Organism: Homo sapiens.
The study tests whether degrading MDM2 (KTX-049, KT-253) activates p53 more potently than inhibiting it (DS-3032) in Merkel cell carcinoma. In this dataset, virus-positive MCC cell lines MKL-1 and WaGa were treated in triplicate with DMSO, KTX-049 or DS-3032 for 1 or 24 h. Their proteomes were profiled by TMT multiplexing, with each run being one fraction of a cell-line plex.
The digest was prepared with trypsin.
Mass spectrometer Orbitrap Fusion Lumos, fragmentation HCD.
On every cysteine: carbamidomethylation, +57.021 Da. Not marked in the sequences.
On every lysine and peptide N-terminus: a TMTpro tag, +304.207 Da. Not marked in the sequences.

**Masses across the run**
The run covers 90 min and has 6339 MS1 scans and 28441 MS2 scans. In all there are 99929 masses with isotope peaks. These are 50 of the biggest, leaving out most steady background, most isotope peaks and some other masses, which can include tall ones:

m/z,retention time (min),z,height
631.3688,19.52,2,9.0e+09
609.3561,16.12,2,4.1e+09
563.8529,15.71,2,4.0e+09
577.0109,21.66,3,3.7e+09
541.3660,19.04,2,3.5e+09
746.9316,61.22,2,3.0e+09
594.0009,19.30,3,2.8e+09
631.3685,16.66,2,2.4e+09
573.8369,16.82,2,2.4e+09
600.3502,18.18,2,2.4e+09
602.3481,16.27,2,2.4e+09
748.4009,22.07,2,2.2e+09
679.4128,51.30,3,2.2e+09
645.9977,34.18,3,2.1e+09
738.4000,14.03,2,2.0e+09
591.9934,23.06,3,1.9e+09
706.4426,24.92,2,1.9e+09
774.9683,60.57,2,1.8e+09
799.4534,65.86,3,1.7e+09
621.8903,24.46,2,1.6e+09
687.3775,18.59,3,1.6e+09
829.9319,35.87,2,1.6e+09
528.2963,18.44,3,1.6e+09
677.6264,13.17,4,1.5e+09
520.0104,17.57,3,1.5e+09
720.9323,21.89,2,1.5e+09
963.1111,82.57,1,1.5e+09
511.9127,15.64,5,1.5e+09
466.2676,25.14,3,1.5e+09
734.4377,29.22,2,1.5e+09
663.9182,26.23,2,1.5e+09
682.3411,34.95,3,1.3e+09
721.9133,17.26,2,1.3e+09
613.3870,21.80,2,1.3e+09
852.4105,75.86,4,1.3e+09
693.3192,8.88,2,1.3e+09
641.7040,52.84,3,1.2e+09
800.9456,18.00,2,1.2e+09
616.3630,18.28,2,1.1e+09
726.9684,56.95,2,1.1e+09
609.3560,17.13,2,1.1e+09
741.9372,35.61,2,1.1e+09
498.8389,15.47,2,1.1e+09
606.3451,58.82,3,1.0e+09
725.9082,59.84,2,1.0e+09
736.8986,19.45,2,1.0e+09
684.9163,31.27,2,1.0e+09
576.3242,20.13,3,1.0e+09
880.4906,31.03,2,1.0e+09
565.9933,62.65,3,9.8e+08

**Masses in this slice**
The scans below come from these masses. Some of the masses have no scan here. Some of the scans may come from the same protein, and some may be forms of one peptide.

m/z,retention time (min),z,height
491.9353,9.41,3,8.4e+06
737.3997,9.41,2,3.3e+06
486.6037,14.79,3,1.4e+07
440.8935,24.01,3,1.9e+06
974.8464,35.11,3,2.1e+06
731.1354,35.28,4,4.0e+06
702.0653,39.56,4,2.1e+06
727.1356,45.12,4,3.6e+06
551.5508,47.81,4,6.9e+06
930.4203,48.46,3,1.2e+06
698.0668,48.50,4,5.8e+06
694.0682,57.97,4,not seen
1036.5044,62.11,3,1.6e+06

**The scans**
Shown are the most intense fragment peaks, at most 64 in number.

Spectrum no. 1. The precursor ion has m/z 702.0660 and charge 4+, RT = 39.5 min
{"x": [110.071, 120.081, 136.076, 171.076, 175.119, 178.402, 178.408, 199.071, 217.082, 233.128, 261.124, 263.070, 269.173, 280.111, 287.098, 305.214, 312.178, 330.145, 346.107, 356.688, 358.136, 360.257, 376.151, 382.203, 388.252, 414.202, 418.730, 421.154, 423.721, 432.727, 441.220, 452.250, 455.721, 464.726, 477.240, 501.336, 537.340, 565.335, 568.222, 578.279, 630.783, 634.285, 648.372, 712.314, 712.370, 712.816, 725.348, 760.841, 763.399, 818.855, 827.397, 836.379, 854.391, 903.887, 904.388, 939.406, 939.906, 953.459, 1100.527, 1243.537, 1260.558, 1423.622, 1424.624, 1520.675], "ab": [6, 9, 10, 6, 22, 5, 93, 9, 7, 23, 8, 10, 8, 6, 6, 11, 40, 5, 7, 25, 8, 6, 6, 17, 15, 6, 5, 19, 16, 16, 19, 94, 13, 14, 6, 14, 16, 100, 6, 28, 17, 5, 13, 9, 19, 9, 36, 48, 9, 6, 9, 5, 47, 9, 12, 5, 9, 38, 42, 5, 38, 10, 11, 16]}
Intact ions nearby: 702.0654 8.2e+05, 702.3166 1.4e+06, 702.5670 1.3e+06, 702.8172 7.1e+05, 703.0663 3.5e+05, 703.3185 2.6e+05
Peptide call: M[Oxidation]IM[Oxidation]DTAGNDPYCFVEFHEHR
Probability: 99%
Could also be: nothing close
Interpreted peaks: 110.071 imm. H, 120.081 imm. F, 136.076 imm. Y, 175.119 y1, 199.071 DT-H2O internal, 217.082 DT internal, 233.128 PY-CO internal, 261.124 PY internal, 263.070 M[Oxidation]D internal, 287.098 GND internal, 305.214 cleaved tag, 312.178 y2, 358.136 AGND internal, 376.151 IM[Oxidation]D internal, 421.154 PYC internal, 441.220 y3, 452.250 b1, 501.336 b2-CH4SO, 537.340 a2, 565.335 b2, 568.222 PYCF internal, 578.279 y4, 630.783 y9++, 648.372 b3-CH4SO, 712.314 y10++, 712.370 b3, 712.816 y10++ isotope, 725.348 y5, 760.841 y11++, 763.399 b4-CH4SO, 827.397 b4, 836.379 y6-H2O, 854.391 y6, 903.887 y14++, 904.388 y14++ isotope, 939.406 y15++, 939.906 y15++ isotope, 953.459 y7, 1100.527 y8, 1243.537 y9-NH3, 1260.558 y9, 1423.622 y10, 1424.624 y10 isotope, 1520.675 y11

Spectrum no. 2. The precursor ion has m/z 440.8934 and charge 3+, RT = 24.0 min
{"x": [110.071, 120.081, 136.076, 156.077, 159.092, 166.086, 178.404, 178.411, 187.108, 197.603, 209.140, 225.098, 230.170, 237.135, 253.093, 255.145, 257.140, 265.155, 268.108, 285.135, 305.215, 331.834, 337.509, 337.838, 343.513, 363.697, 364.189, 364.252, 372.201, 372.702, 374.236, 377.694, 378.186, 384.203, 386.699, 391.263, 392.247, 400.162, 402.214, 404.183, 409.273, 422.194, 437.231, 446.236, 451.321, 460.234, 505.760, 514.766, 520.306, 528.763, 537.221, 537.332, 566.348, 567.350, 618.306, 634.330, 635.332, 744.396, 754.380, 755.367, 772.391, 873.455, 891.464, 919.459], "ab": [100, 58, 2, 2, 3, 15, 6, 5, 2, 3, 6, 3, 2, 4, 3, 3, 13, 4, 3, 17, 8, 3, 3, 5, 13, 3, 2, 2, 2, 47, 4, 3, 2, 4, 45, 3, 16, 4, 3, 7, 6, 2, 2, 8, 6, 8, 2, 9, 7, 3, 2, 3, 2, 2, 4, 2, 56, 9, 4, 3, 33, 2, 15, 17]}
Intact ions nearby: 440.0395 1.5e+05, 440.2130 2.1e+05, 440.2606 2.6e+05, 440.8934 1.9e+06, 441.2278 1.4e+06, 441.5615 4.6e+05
Peptide call: SQDHFHVF
Probability: 99%
Could also be: nothing close
Interpreted peaks: 110.071 imm. H, 120.081 imm. F, 166.086 y1, 209.140 HV-CO internal, 225.098 DH-CO internal, 237.135 HV internal, 253.093 DH internal, 257.140 HF-CO internal, 265.155 y2, 285.135 HF internal, 305.215 cleaved tag, 364.252 a1, 377.694 b4-H2O++, 378.186 b4-NH3++, 384.203 y3-H2O, 386.699 b4++, 392.247 b1, 400.162 DHF internal, 402.214 y3, 422.194 HFH internal, 460.234 b5++, 520.306 b2, 528.763 b6++, 537.221 DHFH internal, 618.306 b3-NH3, 635.332 b3, 744.396 a4, 754.380 b4-H2O, 755.367 b4-NH3, 772.391 b4, 891.464 a5, 919.459 b5

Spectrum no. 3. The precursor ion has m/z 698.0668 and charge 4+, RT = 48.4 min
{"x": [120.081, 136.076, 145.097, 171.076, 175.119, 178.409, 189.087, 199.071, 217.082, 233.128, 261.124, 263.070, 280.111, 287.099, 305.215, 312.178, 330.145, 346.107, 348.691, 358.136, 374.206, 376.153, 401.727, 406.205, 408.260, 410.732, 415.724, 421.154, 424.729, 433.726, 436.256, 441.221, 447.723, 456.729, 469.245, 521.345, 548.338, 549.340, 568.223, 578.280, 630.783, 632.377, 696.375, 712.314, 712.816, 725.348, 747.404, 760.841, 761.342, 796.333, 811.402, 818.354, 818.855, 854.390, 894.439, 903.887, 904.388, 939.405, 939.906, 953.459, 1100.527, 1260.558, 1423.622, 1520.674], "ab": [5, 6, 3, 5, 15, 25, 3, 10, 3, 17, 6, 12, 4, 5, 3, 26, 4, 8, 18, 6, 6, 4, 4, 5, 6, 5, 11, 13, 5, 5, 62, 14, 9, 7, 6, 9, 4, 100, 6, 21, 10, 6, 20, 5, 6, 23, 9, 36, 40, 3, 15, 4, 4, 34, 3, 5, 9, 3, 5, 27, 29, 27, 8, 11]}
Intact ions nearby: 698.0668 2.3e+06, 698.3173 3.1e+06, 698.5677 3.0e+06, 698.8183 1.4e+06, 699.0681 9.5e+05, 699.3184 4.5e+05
Relative to scan 1, the neutral mass is about 16.00 Da lighter. Recurring here: that scan's y9, y9++, y10, y10++, y11, y11++, y14++ and y15++. Moved by the same mass: that scan's b1 to 436.256, b2 to 549.340, b3 to 696.375, b4 to 811.402.
Peptide call: MIM[Oxidation]DTAGNDPYCFVEFHEHR
Probability: 99%
Could also be: nothing close
Interpreted peaks: 120.081 imm. F, 136.076 imm. Y, 175.119 y1, 189.087 DT-CO internal, 199.071 DT-H2O internal, 217.082 DT internal, 233.128 PY-CO internal, 261.124 PY internal, 263.070 M[Oxidation]D internal, 287.099 GND internal, 305.215 cleaved tag, 312.178 y2, 358.136 AGND internal, 376.153 IM[Oxidation]D internal, 408.260 a1, 421.154 PYC internal, 436.256 b1, 441.221 y3, 521.345 a2, 549.340 b2, 568.223 PYCF internal, 578.280 y4, 630.783 y9++, 632.377 b3-CH4SO, 696.375 b3, 712.314 y10++, 712.816 y10++ isotope, 725.348 y5, 747.404 b4-CH4SO, 760.841 y11++, 761.342 y11++ isotope, 796.333 PYCFVE internal, 811.402 b4, 818.354 y12++, 818.855 y12++ isotope, 854.390 y6, 894.439 b5-H2O, 903.887 y14++, 904.388 y14++ isotope, 939.405 y15++, 939.906 y15++ isotope, 953.459 y7, 1100.527 y8, 1260.558 y9, 1423.622 y10, 1520.674 y11

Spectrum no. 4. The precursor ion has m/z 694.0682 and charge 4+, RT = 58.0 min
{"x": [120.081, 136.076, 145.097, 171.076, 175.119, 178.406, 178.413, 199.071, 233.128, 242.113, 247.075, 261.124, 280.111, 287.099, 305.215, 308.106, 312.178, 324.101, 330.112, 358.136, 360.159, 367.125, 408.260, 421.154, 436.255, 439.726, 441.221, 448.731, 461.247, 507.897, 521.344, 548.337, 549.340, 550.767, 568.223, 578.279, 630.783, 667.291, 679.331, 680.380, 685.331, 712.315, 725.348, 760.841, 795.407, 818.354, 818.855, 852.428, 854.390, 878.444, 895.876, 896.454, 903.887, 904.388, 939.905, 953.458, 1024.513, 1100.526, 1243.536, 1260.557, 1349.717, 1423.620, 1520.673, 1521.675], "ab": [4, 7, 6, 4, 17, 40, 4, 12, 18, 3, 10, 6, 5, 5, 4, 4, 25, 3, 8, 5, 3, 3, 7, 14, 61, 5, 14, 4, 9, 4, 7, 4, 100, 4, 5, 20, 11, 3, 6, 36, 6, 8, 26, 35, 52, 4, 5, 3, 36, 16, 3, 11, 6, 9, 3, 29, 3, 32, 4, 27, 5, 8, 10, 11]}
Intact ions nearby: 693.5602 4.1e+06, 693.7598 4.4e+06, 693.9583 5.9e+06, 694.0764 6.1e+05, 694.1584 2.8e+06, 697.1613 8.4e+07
Relative to scan 3, this peptide measures about 15.99 Da lighter. Shared peaks include scan 3's y9, y9++, y10, y10++, y11, y11++, y12++ and y14++. Moved by the same mass: that scan's b3 to 680.380, b4 to 795.407.
Peptide call: MIMDTAGNDPYCFVEFHEHR
Probability: 99%
Could also be: nothing close
Interpreted peaks: 120.081 imm. F, 136.076 imm. Y, 175.119 y1, 233.128 PY-CO internal, 247.075 MD internal, 261.124 PY internal, 280.111 CF-CO internal, 287.099 GND internal, 305.215 cleaved tag, 308.106 CF internal, 312.178 y2, 324.101 YC internal, 358.136 AGND internal, 360.159 IMD internal, 408.260 a1, 421.154 PYC internal, 436.255 b1, 441.221 y3, 521.344 a2, 549.340 b2, 550.767 y8++, 568.223 PYCF internal, 578.279 y4, 630.783 y9++, 667.291 PYCFV internal, 680.380 b3, 712.315 y10++, 725.348 y5, 760.841 y11++, 795.407 b4, 818.354 y12++, 818.855 y12++ isotope, 854.390 y6, 878.444 b5-H2O, 896.454 b5, 903.887 y14++, 904.388 y14++ isotope, 953.458 y7, 1024.513 b7, 1100.526 y8, 1243.536 y9-NH3, 1260.557 y9, 1423.620 y10, 1520.673 y11, 1521.675 y11 isotope

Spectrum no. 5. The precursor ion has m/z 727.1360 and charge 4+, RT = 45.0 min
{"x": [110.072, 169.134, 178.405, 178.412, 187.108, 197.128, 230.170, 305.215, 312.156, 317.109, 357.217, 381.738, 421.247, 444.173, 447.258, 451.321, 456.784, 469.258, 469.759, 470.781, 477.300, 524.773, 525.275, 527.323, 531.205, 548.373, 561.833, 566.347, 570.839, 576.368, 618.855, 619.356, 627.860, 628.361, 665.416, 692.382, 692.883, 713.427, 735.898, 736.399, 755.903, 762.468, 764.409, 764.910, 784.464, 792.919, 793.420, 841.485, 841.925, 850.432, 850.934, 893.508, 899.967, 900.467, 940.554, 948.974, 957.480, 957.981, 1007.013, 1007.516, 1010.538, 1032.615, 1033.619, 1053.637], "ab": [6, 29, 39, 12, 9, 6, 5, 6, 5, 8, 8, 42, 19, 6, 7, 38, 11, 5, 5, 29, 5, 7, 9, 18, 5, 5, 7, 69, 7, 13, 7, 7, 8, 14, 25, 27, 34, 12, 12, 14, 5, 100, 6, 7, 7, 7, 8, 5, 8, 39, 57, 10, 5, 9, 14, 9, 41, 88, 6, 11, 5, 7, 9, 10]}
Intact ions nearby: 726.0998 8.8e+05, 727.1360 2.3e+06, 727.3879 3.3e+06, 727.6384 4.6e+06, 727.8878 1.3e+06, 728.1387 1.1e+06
Peptide call: TAVHAGVISNESGGDVDVMPVDK
Probability: 99%
Could also be: nothing close
Interpreted peaks: 110.072 imm. H, 169.134 PV-CO internal, 197.128 PV internal, 305.215 cleaved tag, 312.156 PVD internal, 317.109 SGGD internal, 357.217 b4++, 381.738 y4++, 421.247 b6++, 447.258 y5++, 451.321 y1, 470.781 b7++, 477.300 b2, 527.323 b8++, 548.373 a3, 561.833 b9-H2O++, 566.347 y2, 570.839 b9++, 576.368 b3, 618.855 b10-H2O++, 619.356 b10-H2O++ isotope, 627.860 b10++, 665.416 y3, 692.382 b11++, 692.883 b11++ isotope, 713.427 b4, 735.898 b12++, 736.399 b12++ isotope, 762.468 y4, 764.409 b13++, 764.910 b13++ isotope, 784.464 b5, 792.919 b14++, 793.420 b14++ isotope, 841.485 b6, 841.925 b15-NH3++, 850.432 b15++, 850.934 b15++ isotope, 893.508 y5, 899.967 b16++, 900.467 b16++ isotope, 940.554 b7, 948.974 b17-NH3++, 957.480 b17++, 957.981 b17++ isotope, 1007.013 b18++, 1007.516 b18++ isotope, 1053.637 b8

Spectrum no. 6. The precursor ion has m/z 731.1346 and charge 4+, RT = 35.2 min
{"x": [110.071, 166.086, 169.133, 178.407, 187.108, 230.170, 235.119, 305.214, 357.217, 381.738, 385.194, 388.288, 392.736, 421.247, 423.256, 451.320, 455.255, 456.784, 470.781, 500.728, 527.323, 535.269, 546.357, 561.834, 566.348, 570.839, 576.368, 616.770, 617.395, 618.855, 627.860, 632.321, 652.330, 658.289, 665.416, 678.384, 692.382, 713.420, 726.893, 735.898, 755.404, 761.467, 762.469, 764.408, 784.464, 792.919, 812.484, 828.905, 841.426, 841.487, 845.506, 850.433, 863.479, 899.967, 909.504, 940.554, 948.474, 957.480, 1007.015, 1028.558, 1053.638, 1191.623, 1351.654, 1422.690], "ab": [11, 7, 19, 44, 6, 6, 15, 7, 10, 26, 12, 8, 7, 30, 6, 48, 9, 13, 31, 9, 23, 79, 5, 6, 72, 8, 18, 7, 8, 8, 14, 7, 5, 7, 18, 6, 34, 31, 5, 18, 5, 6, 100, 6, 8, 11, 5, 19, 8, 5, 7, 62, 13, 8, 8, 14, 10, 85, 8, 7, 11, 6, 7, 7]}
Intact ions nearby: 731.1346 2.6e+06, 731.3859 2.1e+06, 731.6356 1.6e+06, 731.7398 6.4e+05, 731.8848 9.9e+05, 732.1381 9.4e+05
Compared with scan 5, this peptide measures about 15.99 Da heavier. Recurring here: that scan's b16++, b17++, b18++, y1, y2, y3, y4 and y4++. Moved by the same mass, divided by the ion's charge: that scan's y5 to 909.504, y5++ to 455.255.
Peptide call: TAVHAGVISNESGGDVDVM[Oxidation]PVDK
Probability: 99%
Could also be: nothing close
Interpreted peaks: 110.071 imm. H, 305.214 cleaved tag, 357.217 b4++, 381.738 y4++, 392.736 b5++, 421.247 b6++, 423.256 y5-CH4SO++, 451.320 y1, 455.255 y5++, 470.781 b7++, 527.323 b8++, 561.834 b9-H2O++, 566.348 y2, 570.839 b9++, 576.368 b3, 618.855 b10-H2O++, 627.860 b10++, 665.416 y3, 692.382 b11++, 713.420 b4, 735.898 b12++, 755.404 b13-H2O++, 762.469 y4, 764.408 b13++, 784.464 b5, 792.919 b14++, 841.426 b15-H2O++, 841.487 b6, 845.506 y5-CH4SO, 850.433 b15++, 899.967 b16++, 909.504 y5, 940.554 b7, 948.474 b17-H2O++, 957.480 b17++, 1007.015 b18++, 1053.638 b8

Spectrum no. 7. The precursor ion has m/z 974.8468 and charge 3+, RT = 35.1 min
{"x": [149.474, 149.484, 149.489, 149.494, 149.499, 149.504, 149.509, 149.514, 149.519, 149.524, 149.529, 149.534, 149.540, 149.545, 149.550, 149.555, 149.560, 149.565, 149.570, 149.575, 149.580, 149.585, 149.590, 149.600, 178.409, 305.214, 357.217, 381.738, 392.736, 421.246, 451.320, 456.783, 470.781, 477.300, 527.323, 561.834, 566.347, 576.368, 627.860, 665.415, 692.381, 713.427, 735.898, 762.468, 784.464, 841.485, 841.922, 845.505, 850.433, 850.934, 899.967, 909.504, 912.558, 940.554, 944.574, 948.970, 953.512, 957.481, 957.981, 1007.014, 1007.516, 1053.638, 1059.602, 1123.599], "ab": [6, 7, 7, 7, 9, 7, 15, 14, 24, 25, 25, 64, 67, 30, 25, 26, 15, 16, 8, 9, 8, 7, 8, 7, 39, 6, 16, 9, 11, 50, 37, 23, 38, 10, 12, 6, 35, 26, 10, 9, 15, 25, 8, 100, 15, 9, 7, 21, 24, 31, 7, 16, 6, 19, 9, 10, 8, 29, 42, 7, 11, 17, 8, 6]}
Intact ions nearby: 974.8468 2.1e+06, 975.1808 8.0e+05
Peptide call: TAVHAGVISNESGGDVDVM[Oxidation]PVDK isolated at M+1
Probability: 99%
Could also be: nothing close
Interpreted peaks: 305.214 cleaved tag, 357.217 b4++, 381.738 y4++, 392.736 b5++, 421.246 b6++, 451.320 y1, 470.781 b7++, 477.300 b2, 527.323 b8++, 561.834 b9-H2O++, 566.347 y2, 576.368 b3, 627.860 b10++, 665.415 y3, 692.381 b11++, 713.427 b4, 735.898 b12++, 762.468 y4, 784.464 b5, 841.485 b6, 841.922 b15-NH3++, 845.505 y5-CH4SO, 850.433 b15++, 850.934 b15++ isotope, 899.967 b16++, 909.504 y5, 912.558 a7, 940.554 b7, 944.574 y6-CH4SO, 948.970 b17-NH3++, 957.481 b17++, 957.981 b17++ isotope, 1007.014 b18++, 1007.516 b18++ isotope, 1053.638 b8, 1059.602 y7-CH4SO, 1123.599 y7

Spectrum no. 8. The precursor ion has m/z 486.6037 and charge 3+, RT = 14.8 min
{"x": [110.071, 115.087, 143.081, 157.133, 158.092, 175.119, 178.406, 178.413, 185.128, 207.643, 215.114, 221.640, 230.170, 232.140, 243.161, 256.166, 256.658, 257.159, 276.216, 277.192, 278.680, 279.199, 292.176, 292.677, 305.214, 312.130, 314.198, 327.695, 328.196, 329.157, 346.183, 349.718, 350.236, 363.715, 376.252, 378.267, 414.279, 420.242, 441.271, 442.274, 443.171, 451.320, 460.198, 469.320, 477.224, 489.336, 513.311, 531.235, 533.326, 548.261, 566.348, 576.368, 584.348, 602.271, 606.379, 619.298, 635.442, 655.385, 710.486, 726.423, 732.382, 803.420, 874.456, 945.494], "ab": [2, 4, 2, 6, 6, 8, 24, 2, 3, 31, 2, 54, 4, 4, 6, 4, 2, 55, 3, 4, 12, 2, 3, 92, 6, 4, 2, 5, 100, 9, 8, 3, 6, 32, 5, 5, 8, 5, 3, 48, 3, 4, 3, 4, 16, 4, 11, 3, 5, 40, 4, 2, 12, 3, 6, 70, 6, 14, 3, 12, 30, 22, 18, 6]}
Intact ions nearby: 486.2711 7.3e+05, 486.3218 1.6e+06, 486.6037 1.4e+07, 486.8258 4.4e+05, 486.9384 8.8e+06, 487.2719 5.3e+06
Peptide call: HAAAALAAMNGR
Probability: 99%
Could also be: nothing close
Interpreted peaks: 110.071 imm. H, 115.087 AA-CO internal, 143.081 AA internal, 157.133 AL-CO internal, 158.092 y1-NH3, 175.119 y1, 185.128 AL internal, 215.114 y2-NH3, 221.640 b1++, 232.140 y2, 256.166 AAL internal, 257.159 b2++, 292.677 b3++, 305.214 cleaved tag, 328.196 b4++, 329.157 y3-NH3, 346.183 y3, 363.715 b5++, 414.279 a1, 442.274 b1, 460.198 y4-NH3, 477.224 y4, 513.311 b2, 531.235 y5-NH3, 548.261 y5, 584.348 b3, 602.271 y6-NH3, 619.298 y6, 655.385 b4, 726.423 b5, 732.382 y7, 803.420 y8, 874.456 y9, 945.494 y10

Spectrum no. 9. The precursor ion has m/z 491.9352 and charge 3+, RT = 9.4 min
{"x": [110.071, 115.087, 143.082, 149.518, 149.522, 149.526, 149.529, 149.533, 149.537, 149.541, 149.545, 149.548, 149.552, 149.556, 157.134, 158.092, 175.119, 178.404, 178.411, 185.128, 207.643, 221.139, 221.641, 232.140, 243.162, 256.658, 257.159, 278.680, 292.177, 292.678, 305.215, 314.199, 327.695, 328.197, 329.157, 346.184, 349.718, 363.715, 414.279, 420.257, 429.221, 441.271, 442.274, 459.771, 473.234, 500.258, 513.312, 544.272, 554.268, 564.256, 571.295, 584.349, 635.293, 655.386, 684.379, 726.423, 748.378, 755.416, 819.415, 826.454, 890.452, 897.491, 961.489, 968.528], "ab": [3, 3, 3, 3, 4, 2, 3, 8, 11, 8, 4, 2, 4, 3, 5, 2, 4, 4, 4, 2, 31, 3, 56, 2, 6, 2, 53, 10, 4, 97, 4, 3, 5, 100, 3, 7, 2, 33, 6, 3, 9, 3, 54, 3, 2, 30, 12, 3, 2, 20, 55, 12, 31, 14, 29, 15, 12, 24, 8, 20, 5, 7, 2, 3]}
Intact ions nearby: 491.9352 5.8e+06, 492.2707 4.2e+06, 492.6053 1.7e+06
Against scan 8, the neutral mass is about 15.99 Da heavier. Shared peaks include that scan's b3++, b4, b4++, b5, b5++, y1, y2 and y3. Shifted by that mass: that scan's y5 to 564.256, y6 to 635.293, y7 to 748.378, y8 to 819.415, y9 to 890.452.
Peptide call: HAAAALAAM[Oxidation]NGR
Probability: 99%
Could also be: nothing close
Interpreted peaks: 110.071 imm. H, 115.087 AA-CO internal, 143.082 AA internal, 157.134 AL-CO internal, 158.092 y1-NH3, 175.119 y1, 185.128 AL internal, 221.641 b1++, 232.140 y2, 257.159 b2++, 292.678 b3++, 305.215 cleaved tag, 328.197 b4++, 329.157 y3-NH3, 346.184 y3, 363.715 b5++, 414.279 a1, 420.257 b6++, 429.221 y4-CH4SO, 442.274 b1, 500.258 y5-CH4SO, 513.312 b2, 564.256 y5, 571.295 y6-CH4SO, 584.349 b3, 635.293 y6, 655.386 b4, 684.379 y7-CH4SO, 726.423 b5, 748.378 y7, 755.416 y8-CH4SO, 819.415 y8, 826.454 y9-CH4SO, 890.452 y9, 897.491 y10-CH4SO, 961.489 y10, 968.528 y11-CH4SO

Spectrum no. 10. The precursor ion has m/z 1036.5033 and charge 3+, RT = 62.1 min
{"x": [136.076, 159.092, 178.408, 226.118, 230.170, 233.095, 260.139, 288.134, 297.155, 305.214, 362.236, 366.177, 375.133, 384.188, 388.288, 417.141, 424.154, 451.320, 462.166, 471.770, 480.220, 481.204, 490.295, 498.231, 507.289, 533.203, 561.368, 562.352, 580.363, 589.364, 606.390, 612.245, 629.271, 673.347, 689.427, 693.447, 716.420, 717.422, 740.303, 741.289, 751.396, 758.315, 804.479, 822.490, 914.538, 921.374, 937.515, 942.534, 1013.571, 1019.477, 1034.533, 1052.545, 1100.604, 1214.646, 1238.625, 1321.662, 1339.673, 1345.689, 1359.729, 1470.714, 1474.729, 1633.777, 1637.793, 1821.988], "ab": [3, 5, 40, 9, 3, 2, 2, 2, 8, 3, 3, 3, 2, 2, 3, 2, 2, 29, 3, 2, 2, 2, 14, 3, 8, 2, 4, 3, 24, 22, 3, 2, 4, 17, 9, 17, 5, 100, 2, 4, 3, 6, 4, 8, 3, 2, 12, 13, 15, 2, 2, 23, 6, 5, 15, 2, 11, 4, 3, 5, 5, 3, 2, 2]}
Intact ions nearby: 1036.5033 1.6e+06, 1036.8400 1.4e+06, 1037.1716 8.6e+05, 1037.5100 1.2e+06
Peptide call: GQVQPQASNMEYMTWDDELEK
Probability: 99%
Could also be: nothing close
Interpreted peaks: 136.076 imm. Y, 159.092 imm. W, 226.118 QP internal, 233.095 MT internal, 260.139 TW-CO internal, 288.134 TW internal, 297.155 PQA internal, 305.214 cleaved tag, 362.236 b1, 375.133 NME internal, 384.188 PQAS internal, 417.141 WDD internal, 424.154 MEY internal, 451.320 y1, 462.166 SNME internal, 490.295 b2, 498.231 PQASN internal, 561.368 a3, 562.352 y2-H2O, 580.363 y2, 589.364 b3, 629.271 PQASNM internal, 689.427 a4, 693.447 y3, 717.422 b4, 804.479 y4-H2O, 822.490 y4, 914.538 a6, 937.515 y5, 942.534 b6, 1013.571 b7, 1034.533 y6-H2O, 1052.545 y6, 1100.604 b8, 1214.646 b9, 1238.625 y7, 1321.662 y8-H2O, 1339.673 y8, 1345.689 b10, 1470.714 y9, 1474.729 b11, 1633.777 y10, 1637.793 b12

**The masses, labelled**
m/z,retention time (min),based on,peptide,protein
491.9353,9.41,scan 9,HAAAALAAM[Oxidation]NGR,TIA1
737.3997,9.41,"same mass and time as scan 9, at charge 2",HAAAALAAM[Oxidation]NGR,TIA1
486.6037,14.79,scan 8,HAAAALAAMNGR,TIA1
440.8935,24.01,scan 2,SQDHFHVF,TIA1
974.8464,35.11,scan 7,TAVHAGVISNESGGDVDVM[Oxidation]PVDK isolated at M+1,CRISPLD2
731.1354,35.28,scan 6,TAVHAGVISNESGGDVDVM[Oxidation]PVDK,CRISPLD2
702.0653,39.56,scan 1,M[Oxidation]IM[Oxidation]DTAGNDPYCFVEFHEHR,TIA1
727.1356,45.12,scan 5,TAVHAGVISNESGGDVDVMPVDK,CRISPLD2
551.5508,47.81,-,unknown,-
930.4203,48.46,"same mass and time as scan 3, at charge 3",MIM[Oxidation]DTAGNDPYCFVEFHEHR,TIA1
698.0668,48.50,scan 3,MIM[Oxidation]DTAGNDPYCFVEFHEHR,TIA1
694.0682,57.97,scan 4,MIMDTAGNDPYCFVEFHEHR,TIA1
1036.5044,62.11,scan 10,GQVQPQASNMEYMTWDDELEK,CRISPLD2

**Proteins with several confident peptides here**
- Scans 1, 2, 3, 4, 8 and 9: 3 peptides of Cytotoxic granule associated RNA binding protein TIA1 (TIA1, P31483). These scans cover residues 38-69 and 102-109 of its 386 residues.
- Scans 5, 6, 7 and 10: 2 peptides of Cysteine-rich secretory protein LCCL domain-containing 2 (CRISPLD2, Q9H0B8). These scans cover residues 68-88 and 442-464 of its 497 residues.